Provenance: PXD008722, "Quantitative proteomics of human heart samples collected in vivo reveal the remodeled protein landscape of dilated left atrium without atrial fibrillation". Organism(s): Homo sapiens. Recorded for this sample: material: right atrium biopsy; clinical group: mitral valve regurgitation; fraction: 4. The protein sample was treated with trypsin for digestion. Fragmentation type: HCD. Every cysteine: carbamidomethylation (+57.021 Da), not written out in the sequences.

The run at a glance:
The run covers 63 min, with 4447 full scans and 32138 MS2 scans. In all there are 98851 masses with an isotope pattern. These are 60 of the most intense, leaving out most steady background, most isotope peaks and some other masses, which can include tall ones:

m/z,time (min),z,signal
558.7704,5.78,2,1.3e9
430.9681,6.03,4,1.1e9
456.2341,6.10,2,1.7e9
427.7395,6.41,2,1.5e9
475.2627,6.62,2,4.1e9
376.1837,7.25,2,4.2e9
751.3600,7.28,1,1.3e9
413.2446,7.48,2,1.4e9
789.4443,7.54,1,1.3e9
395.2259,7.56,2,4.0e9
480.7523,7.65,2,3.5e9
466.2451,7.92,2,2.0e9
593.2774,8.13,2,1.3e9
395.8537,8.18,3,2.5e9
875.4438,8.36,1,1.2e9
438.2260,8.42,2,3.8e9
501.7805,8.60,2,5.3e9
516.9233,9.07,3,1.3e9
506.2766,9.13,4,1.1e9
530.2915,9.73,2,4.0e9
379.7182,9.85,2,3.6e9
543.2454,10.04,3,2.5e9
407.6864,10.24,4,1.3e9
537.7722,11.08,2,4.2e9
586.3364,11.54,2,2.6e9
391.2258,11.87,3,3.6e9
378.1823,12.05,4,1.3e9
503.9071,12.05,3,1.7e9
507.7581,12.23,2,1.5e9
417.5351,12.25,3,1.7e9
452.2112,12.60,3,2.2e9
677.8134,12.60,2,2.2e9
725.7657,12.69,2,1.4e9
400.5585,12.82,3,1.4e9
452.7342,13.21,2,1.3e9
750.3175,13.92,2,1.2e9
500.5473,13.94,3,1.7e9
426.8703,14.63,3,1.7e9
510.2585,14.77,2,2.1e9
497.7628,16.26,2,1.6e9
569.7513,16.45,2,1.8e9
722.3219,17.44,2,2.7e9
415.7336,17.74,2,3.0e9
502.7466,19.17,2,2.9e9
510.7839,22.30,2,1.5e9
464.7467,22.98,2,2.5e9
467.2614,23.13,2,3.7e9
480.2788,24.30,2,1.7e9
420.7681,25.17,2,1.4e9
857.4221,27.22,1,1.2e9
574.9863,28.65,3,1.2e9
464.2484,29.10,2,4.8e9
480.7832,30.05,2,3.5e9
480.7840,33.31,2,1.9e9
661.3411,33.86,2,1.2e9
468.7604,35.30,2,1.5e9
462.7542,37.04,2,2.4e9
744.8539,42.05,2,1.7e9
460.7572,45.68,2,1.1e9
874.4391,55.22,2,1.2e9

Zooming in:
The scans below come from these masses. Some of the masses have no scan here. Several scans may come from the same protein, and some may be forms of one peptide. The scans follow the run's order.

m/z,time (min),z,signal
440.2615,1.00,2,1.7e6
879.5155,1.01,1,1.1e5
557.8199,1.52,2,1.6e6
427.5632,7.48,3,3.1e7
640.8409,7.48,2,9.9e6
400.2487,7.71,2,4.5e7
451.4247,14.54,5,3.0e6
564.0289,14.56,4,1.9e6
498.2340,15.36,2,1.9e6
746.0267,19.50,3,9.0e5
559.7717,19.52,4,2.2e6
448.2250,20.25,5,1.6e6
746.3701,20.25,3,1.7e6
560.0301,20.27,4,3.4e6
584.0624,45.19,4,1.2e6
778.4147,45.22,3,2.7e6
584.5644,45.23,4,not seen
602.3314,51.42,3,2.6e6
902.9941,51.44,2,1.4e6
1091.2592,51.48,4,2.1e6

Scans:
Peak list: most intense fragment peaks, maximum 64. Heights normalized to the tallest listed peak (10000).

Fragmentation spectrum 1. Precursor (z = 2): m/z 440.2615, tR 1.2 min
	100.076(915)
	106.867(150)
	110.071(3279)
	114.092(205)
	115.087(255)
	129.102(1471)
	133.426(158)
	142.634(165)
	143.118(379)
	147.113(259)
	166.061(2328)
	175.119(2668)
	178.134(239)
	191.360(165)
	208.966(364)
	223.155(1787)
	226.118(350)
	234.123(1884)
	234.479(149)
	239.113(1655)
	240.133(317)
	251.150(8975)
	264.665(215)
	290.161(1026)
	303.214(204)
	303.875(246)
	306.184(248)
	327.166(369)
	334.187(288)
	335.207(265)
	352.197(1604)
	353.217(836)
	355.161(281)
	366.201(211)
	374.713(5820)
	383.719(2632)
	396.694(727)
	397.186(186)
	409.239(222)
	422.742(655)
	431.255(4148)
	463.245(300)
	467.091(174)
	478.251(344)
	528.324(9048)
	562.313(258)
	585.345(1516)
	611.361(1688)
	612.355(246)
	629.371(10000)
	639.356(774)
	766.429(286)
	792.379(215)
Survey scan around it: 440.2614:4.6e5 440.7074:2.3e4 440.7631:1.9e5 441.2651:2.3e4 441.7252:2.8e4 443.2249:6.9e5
Suggested sequence: LHTPQKR (prob. 95%)
Peak identities: y1 175.119, y2 303.214, y4 528.324, y4 2+ 264.665, y5 629.371, y6 766.429, y6 2+ 383.719, b2 251.150, b3 352.197, y5-H2O 611.361, y5-H2O 2+ 306.184, y6-H2O 2+ 374.713, b3-H2O 334.187, a2 223.155, precursor-H2O 2+ 431.255, internal-PQ 226.118, internal-HT 239.113, internal-TPQ 327.166, immonium H 110.071

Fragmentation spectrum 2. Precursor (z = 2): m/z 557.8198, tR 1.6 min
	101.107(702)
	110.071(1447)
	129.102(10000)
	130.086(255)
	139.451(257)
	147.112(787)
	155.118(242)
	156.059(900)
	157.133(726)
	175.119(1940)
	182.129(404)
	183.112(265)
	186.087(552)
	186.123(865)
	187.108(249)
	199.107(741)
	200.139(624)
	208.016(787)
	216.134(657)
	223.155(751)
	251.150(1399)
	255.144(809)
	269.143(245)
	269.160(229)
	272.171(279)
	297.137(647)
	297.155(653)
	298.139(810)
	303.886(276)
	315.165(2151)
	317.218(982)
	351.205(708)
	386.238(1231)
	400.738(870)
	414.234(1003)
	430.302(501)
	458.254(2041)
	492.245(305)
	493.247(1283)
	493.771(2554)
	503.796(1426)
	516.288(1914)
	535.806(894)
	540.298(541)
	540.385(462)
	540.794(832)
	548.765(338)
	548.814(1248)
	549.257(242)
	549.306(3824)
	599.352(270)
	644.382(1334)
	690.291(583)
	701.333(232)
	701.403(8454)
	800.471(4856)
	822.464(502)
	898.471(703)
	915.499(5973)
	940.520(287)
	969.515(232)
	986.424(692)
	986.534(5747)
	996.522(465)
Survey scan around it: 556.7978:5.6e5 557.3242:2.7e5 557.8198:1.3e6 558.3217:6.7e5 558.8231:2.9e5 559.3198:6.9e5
Suggested sequence: KADVGKNQVR (prob. 99%)
Peak identities: y1 175.119, y4 516.288, y5 644.382, y6 701.403, y6 2+ 351.205, y7 800.471, y7 2+ 400.738, y8 915.499, y8 2+ 458.254, y9 986.534, y9 2+ 493.771, b2 200.139, b3 315.165, b4 414.234, b6 599.352, b9 940.520, y8-NH3 898.471, y9-NH3 969.515, b2-H2O 182.129, b2-NH3 183.112, b3-H2O 297.155, b3-NH3 298.139, a1 101.107, a4 386.238, precursor-H2O 2+ 548.814, precursor-NH3 2+ 549.306, internal-GK 186.123

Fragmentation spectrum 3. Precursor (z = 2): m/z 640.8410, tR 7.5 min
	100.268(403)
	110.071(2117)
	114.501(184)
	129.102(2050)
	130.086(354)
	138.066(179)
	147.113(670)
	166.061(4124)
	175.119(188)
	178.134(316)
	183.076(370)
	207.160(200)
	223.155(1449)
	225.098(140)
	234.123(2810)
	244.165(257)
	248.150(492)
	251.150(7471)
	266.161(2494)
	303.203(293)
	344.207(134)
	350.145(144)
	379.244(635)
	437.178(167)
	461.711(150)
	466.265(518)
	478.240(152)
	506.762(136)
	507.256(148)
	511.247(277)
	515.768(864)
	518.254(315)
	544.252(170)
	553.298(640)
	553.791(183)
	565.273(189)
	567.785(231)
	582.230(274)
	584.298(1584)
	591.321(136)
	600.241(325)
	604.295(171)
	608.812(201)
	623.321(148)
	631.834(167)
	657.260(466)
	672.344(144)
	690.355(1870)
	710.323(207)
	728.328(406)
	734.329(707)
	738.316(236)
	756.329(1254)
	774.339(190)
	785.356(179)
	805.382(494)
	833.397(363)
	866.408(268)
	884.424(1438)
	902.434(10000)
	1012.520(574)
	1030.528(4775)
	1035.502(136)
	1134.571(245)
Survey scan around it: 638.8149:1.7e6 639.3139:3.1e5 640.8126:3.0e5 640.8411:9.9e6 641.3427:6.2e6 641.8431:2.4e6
Suggested sequence: IHKPDHSYGVK (prob. 99%)
Peak identities: y1 147.113, y3 303.203, y4 466.265, y5 553.298, y6 690.355, y7 805.382, y8 902.434, y9 1030.528, y9 2+ 515.768, y10 2+ 584.298, b2 251.150, b3 379.244, b5 591.321, b9 1035.502, b9 2+ 518.254, b10 1134.571, b10 2+ 567.785, y1-H2O 129.102, y1-NH3 130.086, y6-H2O 672.344, y8-H2O 884.424, y9-H2O 1012.520, y9-H2O 2+ 506.762, y9-NH3 2+ 507.256, a2 223.155, precursor-H2O 2+ 631.834, internal-HS 225.098, internal-HK 266.161, internal-PDH 350.145, internal-PDHS 437.178, internal-HKPD 478.240, internal-PDHSY 600.241, internal-PDHSYG 657.260, immonium H 110.071

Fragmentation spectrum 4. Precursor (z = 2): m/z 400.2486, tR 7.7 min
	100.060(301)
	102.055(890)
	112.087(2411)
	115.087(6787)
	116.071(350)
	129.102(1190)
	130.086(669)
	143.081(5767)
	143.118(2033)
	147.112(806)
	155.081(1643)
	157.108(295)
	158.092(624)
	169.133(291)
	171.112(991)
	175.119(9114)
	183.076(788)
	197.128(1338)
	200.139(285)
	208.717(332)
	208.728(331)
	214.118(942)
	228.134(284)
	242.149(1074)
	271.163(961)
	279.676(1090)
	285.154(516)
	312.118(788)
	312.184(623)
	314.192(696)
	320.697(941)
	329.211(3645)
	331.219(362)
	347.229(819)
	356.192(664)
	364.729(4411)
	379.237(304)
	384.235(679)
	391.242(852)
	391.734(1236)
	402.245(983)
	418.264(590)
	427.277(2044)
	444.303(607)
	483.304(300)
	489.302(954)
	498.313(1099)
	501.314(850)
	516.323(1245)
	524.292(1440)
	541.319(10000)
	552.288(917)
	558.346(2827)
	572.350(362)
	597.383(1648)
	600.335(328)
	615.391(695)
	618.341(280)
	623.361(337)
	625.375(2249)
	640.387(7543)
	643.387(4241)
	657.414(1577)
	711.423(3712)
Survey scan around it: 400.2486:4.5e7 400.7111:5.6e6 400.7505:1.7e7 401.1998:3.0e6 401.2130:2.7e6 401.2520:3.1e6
Suggested sequence: AAVNLRR (prob. 99%)
Peak identities: y1 175.119, y2 331.219, y3 444.303, y4 558.346, y4 2+ 279.676, y5 657.414, y5 2+ 329.211, y6 2+ 364.729, b2 143.081, b3 242.149, b4 356.192, b6 625.375, y1-H2O 157.108, y1-NH3 158.092, y2-NH3 314.192, y3-NH3 427.277, y4-NH3 541.319, y4-NH3 2+ 271.163, y5-NH3 640.387, y5-NH3 2+ 320.697, y6-NH3 711.423, a2 115.087, a6 597.383, precursor-H2O 2+ 391.242, precursor-NH3 2+ 391.734, internal-AV-CO 143.118, internal-AV 171.112, internal-NL-CO 200.139, internal-VN 214.118, internal-NL 228.134, internal-AVN 285.154, internal-NLR 384.235, internal-VNLR 483.304, immonium R-NH3 112.087

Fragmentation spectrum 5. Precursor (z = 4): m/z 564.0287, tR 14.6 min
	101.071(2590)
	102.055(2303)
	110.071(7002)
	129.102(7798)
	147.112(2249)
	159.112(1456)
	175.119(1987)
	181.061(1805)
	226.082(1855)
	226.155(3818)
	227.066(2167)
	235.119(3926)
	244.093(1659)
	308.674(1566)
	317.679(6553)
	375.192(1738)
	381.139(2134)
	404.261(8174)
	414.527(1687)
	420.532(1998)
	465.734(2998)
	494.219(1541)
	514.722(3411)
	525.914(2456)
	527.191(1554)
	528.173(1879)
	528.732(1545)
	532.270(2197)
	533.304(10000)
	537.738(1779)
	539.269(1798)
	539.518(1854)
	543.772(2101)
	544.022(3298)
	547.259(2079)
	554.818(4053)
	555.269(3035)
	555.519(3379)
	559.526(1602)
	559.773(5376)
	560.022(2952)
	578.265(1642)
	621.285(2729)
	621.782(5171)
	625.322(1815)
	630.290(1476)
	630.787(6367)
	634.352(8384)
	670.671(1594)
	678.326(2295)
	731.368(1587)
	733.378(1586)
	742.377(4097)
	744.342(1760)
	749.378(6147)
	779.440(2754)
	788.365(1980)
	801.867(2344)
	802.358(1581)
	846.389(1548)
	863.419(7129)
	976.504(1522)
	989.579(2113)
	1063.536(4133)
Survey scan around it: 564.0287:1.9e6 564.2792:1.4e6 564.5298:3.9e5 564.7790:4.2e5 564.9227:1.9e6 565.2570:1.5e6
Suggested sequence: QDGPM[Oxidation]PKPHSVSLNDTETRK (prob. 99%)
Peak identities: y1 147.112, y3 404.261, y4 533.304, y5 634.352, y5 2+ 317.679, y6 749.378, y6 2+ 375.192, y7 863.419, y8 976.504, y9 1063.536, y9 2+ 532.270, y11 2+ 625.322, y13 2+ 742.377, y18 3+ 670.671, b2 244.093, y1-H2O 129.102, y5-H2O 2+ 308.674, y6-H2O 731.368, y7-NH3 846.389, y13-H2O 2+ 733.378, b2-H2O 226.082, b2-NH3 227.066, b4-NH3 381.139, b5-H2O 527.191, b5-NH3 528.173, b9-NH3 2+ 494.219, b10-NH3 2+ 537.738, b12-H2O 2+ 630.290, b12-NH3 2+ 630.787, b15-NH3 2+ 801.867, a1 101.071, precursor-H2O 4+ 559.526, precursor-NH3 4+ 559.773, internal-PK 226.155, internal-PH 235.119, immonium E 102.055, immonium H 110.071, precursor-NH3 4+ M+1 560.022

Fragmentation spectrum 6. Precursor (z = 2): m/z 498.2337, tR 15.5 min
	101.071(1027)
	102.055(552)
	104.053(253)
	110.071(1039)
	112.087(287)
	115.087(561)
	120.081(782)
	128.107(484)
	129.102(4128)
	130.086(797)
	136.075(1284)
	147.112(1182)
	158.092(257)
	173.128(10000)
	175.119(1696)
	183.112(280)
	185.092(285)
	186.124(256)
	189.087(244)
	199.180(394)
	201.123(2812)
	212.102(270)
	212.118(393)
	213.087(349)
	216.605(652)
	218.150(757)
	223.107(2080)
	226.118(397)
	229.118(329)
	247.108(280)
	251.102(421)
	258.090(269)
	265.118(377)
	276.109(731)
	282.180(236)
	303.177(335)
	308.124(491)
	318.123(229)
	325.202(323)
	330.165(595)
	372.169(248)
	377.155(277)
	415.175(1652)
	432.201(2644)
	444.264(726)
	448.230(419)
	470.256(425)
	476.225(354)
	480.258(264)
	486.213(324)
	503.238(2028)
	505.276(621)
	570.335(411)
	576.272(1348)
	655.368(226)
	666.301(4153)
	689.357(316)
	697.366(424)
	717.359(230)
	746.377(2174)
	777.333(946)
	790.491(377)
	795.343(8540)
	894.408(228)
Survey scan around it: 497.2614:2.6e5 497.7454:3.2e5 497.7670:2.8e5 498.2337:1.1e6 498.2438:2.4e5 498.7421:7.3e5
Suggested sequence: TVEYAPCR (prob. 99%)
Peak identities: y1 175.119, y3 432.201, y4 503.238, y5 666.301, y6 795.343, y7 894.408, b2 201.123, b3 330.165, y1-NH3 158.092, y2-NH3 318.123, y3-NH3 415.175, y4-NH3 486.213, y6-H2O 777.333, b2-H2O 183.112, a2 173.128, internal-VE 229.118, internal-PC 258.090, immonium E 102.055, immonium R-NH3 112.087, immonium Y 136.075

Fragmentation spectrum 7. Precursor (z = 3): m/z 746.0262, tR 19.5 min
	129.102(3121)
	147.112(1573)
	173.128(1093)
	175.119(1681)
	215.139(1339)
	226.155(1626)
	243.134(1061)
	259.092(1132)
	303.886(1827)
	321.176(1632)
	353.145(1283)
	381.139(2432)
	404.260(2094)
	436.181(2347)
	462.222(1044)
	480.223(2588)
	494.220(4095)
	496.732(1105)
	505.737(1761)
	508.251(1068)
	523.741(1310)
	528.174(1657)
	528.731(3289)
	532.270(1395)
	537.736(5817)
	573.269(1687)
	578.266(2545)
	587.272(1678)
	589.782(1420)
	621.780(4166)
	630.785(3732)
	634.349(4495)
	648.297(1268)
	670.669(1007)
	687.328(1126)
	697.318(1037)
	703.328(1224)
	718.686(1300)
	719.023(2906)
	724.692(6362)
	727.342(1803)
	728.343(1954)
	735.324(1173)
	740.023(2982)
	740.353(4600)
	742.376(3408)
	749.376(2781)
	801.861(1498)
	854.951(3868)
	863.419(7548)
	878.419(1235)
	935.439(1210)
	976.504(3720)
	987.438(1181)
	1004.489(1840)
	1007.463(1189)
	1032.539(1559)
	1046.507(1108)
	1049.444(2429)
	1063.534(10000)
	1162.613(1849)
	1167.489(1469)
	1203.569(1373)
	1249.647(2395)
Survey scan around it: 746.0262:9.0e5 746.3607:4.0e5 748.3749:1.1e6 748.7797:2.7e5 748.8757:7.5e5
Against scan 5, this peptide measures about 17.03 Da lighter. Recurring here: scan 5's y5, y6, y7, y8, y9, y9 2+, y13 2+ and y18 3+.
Suggested sequence: [Gln->pyro-Glu]-QDGPM[Oxidation]PKPHSVSLNDTETRK (prob. 99%)
Peak identities: y1 147.112, y3 404.260, y5 634.349, y6 749.376, y7 863.419, y8 976.504, y9 1063.534, y9 2+ 532.270, y10 1162.613, y13 2+ 742.376, y15 2+ 854.951, y18 3+ 670.669, b4 381.139, b5 528.174, b9 987.438, b9 2+ 494.220, b10 2+ 537.736, b11 2+ 587.272, b12 2+ 630.785, b13 2+ 687.328, b15 2+ 801.861, y1-H2O 129.102, y9-NH3 1046.507, b10-H2O 2+ 528.731, b11-H2O 2+ 578.266, b12-H2O 2+ 621.780, a4 353.145, precursor-CH4SO 3+ 724.692, precursor-H2O 3+ 740.023, precursor-NH3 3+ 740.353, internal-PK 226.155, internal-PHSVS 508.251

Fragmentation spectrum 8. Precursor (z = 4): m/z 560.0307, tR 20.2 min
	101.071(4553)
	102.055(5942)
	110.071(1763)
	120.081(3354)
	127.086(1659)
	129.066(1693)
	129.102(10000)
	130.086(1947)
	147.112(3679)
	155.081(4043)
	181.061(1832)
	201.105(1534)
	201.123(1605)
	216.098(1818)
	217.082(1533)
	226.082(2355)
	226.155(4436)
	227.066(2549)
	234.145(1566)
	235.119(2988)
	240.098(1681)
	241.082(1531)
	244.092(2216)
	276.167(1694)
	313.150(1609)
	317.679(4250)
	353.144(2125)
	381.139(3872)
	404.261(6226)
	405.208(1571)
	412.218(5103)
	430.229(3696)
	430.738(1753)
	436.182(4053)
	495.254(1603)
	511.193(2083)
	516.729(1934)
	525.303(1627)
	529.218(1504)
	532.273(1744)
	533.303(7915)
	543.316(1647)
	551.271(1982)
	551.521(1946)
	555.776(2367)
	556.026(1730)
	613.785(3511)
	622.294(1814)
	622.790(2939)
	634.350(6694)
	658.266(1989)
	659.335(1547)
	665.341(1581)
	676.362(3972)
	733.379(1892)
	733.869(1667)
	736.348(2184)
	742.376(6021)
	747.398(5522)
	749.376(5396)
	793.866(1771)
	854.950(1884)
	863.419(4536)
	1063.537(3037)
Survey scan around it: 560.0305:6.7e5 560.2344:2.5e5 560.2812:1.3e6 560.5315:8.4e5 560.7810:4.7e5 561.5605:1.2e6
Relative to scan 5, this peptide measures about 15.99 Da lighter. Shared peaks include scan 5's y4, y5, y5 2+, y6, y7, y9, y9 2+ and y13 2+. Moved by the same mass, divided by the ion's charge: scan 5's y18 3+ to 665.341.
Suggested sequence: QDGPMPKPHSVSLNDTETRK (prob. 99%)
Peak identities: y1 147.112, y3 404.261, y4 533.303, y5 634.350, y5 2+ 317.679, y6 749.376, y7 863.419, y9 1063.537, y9 2+ 532.273, y13 2+ 742.376, y13 3+ 495.254, y15 2+ 854.950, y18 3+ 665.341, b2 244.092, y1-H2O 129.102, y1-NH3 130.086, y13-H2O 2+ 733.379, y13-NH3 2+ 733.869, b2-H2O 226.082, b2-NH3 227.066, b4-NH3 381.139, b5-H2O 511.193, b7-H2O 736.348, b12-H2O 2+ 622.294, b12-NH3 2+ 622.790, b15-NH3 2+ 793.866, a1 101.071, a2 216.098, precursor-NH3 4+ 555.776, internal-GP-CO 127.086, internal-GP 155.081, internal-SL 201.123, internal-DT 217.082, internal-PK 226.155, internal-PH 235.119, immonium E 102.055, immonium H 110.071, precursor-NH3 4+ M+1 556.026

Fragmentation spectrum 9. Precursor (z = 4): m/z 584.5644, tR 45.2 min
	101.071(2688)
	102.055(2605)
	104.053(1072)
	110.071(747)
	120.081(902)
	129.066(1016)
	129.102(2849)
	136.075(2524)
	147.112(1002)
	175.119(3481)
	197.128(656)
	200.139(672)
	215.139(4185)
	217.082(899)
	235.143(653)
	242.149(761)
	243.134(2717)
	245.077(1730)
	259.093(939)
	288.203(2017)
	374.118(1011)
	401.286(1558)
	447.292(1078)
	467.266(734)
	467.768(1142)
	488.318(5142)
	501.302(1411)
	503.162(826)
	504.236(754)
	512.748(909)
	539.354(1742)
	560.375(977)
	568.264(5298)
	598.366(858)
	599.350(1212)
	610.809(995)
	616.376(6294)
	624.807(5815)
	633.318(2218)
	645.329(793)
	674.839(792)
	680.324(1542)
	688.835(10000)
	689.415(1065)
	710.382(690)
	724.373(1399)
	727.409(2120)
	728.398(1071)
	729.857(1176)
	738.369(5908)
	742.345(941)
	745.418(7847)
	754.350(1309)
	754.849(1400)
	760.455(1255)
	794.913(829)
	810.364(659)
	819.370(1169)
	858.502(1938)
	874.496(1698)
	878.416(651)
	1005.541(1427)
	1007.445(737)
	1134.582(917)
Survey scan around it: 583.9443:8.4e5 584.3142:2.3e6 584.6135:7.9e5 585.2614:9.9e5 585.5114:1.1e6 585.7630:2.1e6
Suggested sequence: KQNQQDQHQIQVLEQSILR via the M+2 peak (prob. 99%)
Peak identities: y1 175.119, y2 288.203, y3 401.286, y4 488.318, y5 616.376, y6 745.418, y7 858.502, b6 742.345, b8 2+ 504.236, b9 2+ 568.264, b10 2+ 624.807, b11 2+ 688.835, b12 2+ 738.369, b13 2+ 794.913, y5-H2O 598.366, y5-NH3 599.350, y6-H2O 727.409, y6-NH3 728.398, b2-H2O 2+ 120.081, b11-NH3 2+ 680.324, b12-NH3 2+ 729.857, internal-LE-CO 215.139, internal-QI 242.149, internal-LE 243.134, immonium Q 101.071, immonium E 102.055, immonium H 110.071

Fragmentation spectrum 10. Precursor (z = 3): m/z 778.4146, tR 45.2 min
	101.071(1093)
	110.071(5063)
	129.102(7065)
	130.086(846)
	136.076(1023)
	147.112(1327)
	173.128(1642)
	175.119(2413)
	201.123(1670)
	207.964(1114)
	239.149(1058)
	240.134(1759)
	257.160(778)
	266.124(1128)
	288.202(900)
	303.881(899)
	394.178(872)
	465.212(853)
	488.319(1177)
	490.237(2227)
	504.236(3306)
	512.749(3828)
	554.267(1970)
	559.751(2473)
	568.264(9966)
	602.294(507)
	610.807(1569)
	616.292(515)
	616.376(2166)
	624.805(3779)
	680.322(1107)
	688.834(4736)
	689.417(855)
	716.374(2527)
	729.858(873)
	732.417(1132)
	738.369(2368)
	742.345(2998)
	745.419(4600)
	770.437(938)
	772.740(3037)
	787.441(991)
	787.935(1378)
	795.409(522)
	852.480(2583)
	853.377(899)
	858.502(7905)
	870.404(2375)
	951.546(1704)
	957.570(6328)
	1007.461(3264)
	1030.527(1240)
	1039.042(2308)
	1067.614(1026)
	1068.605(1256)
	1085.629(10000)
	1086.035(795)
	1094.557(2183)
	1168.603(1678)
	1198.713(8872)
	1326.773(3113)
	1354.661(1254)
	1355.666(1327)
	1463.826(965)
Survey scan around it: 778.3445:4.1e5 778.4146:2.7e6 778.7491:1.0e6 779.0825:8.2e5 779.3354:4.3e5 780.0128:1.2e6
Suggested sequence: KQNQQDQHQIQVLEQSILR (prob. 99%)
Peak identities: y1 175.119, y2 288.202, y4 488.319, y5 616.376, y6 745.419, y7 858.502, y8 957.570, y9 1085.629, y10 1198.713, y11 1326.773, y12 1463.826, y12 2+ 732.417, y17 2+ 1039.042, b2 257.160, b6 742.345, b7 870.404, b8 1007.461, b8 2+ 504.236, b9 2+ 568.264, b10 2+ 624.805, b11 2+ 688.834, b12 2+ 738.369, y9-H2O 1067.614, y9-NH3 1068.605, y13-H2O 2+ 787.441, y13-NH3 2+ 787.935, y17-NH3 2+ 1030.527, y18-NH3 2+ 1094.557, b2-H2O 239.149, b2-NH3 240.134, b7-NH3 853.377, b9-NH3 2+ 559.751, b10-NH3 2+ 616.292, b11-NH3 2+ 680.322, b12-NH3 2+ 729.858, precursor-NH3 3+ 772.740, internal-SI-CO 173.128, internal-SI 201.123, internal-QH 266.124, immonium Q 101.071, immonium H 110.071

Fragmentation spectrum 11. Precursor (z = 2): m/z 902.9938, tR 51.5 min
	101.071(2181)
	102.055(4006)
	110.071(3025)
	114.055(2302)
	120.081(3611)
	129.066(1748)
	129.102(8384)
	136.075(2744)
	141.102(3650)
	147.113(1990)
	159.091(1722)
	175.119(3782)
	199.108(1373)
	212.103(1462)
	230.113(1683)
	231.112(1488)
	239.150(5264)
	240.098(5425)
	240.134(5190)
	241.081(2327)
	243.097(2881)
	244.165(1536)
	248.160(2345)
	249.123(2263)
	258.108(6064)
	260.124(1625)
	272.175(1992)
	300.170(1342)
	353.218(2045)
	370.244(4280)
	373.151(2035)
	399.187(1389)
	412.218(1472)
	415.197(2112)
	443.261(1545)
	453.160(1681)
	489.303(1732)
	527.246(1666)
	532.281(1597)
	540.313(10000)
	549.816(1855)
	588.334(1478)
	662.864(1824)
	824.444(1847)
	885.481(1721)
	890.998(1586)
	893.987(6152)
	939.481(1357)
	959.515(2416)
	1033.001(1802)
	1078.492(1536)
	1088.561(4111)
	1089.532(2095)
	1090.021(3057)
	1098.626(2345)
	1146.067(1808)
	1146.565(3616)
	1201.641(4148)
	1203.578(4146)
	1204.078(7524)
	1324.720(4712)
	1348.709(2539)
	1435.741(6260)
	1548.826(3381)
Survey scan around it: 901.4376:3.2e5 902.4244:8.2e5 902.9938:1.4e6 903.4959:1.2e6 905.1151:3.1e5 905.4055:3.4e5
Suggested sequence: QKISFLENNLEQLTK (prob. 99%)
Peak identities: y1 147.113, y2 248.160, y4 489.303, y8 959.515, y9 1088.561, y10 1201.641, y11 1348.709, y12 1435.741, y13 1548.826, b3 370.244, y1-H2O 129.102, b2-H2O 239.150, b2-NH3 240.134, b3-NH3 353.218, a1 101.071, precursor-H2O 2+ 893.987, immonium E 102.055, immonium F 120.081

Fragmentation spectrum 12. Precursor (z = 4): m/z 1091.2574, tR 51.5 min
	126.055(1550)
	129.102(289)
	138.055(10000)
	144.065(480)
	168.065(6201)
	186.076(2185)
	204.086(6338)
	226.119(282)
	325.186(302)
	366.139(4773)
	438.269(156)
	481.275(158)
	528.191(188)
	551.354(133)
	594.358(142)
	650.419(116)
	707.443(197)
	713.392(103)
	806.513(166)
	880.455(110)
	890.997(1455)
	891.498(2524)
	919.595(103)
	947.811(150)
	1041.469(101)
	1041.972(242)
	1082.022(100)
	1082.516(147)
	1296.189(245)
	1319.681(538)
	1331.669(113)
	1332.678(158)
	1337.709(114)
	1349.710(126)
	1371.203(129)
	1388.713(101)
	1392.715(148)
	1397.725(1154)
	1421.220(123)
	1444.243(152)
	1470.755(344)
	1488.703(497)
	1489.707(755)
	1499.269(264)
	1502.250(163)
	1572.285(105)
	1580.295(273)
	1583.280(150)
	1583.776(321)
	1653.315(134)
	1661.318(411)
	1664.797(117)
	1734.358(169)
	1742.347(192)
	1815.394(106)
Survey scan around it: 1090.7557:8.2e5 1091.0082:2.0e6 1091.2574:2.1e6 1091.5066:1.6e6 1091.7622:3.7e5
Suggested sequence: GVPQVLIVITDGESHDADKLN[Glycan:HexNAc4Hex5Fuc1]ATAK via the M+2 peak (prob. 90%)
Peak identities: b5 481.275, b6 594.358, b7 707.443, b8 806.513, b9 919.595, a2 129.102, HexNAc fragment oxonium 138.055, HexNAc fragment oxonium 144.065, HexNAc-2H2O oxonium 168.065, HexNAc-H2O oxonium 186.076, HexNAc oxonium 204.086, HexHexNAc oxonium 366.139, Hex2HexNAc oxonium 528.191, Y0 2+ 1296.189, Y1 2+ 1397.725, Y1+Fuc 2+ 1470.755, Y2 2+ 1499.269, Y2+Fuc 2+ 1572.285, Y3 2+ 1580.295, Y4 2+ 1661.318, Y5 2+ 1742.347, internal-PQ 226.119, internal-VPQ 325.186, internal-PQVL 438.269, internal-PQVLI 551.354, internal-PQVLIV 650.419

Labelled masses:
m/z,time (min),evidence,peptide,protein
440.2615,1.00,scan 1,LHTPQKR,PALMD
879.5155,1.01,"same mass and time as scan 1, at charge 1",LHTPQKR,PALMD
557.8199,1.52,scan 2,KADVGKNQVR,COL6A6
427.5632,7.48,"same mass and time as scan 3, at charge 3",IHKPDHSYGVK,COL6A6
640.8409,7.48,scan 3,IHKPDHSYGVK,COL6A6
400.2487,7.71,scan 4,AAVNLRR,COL6A6
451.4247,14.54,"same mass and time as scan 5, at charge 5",QDGPM[Oxidation]PKPHSVSLNDTETRK,VAPA
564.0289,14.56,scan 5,QDGPM[Oxidation]PKPHSVSLNDTETRK,VAPA
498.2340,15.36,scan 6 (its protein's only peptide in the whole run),TVEYAPCR,ITGAV (rests on one peptide)
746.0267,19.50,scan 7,[Gln->pyro-Glu]-QDGPM[Oxidation]PKPHSVSLNDTETRK,VAPA
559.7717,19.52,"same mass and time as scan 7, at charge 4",[Gln->pyro-Glu]-QDGPM[Oxidation]PKPHSVSLNDTETRK,VAPA
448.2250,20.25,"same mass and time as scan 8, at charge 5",QDGPMPKPHSVSLNDTETRK,VAPA
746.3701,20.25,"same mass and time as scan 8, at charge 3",QDGPMPKPHSVSLNDTETRK,VAPA
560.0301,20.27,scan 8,QDGPMPKPHSVSLNDTETRK,VAPA
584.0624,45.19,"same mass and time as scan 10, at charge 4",KQNQQDQHQIQVLEQSILR,PALMD
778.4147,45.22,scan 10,KQNQQDQHQIQVLEQSILR,PALMD
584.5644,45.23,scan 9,KQNQQDQHQIQVLEQSILR via the M+2 peak,PALMD
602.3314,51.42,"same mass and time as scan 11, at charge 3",QKISFLENNLEQLTK,KIF5B (or a close relative)
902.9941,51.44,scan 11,QKISFLENNLEQLTK,KIF5B (or a close relative)
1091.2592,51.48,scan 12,GVPQVLIVITDGESHDADKLN[Glycan:HexNAc4Hex5Fuc1]ATAK via the M+2 peak,COL6A6

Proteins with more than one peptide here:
- Scans 1, 9 and 10: 2 peptides of Palmdelphin (PALMD, Q9NP74). These scans cover residues 66-84 and 340-346 of its 551 residues.
- Scans 2, 3, 4 and 12: 4 peptides of Collagen alpha-6(VI) chain (COL6A6, A6NMZ7). These scans cover residues 351-357, 838-847, 910-934 and 2147-2157 of its 2263 residues.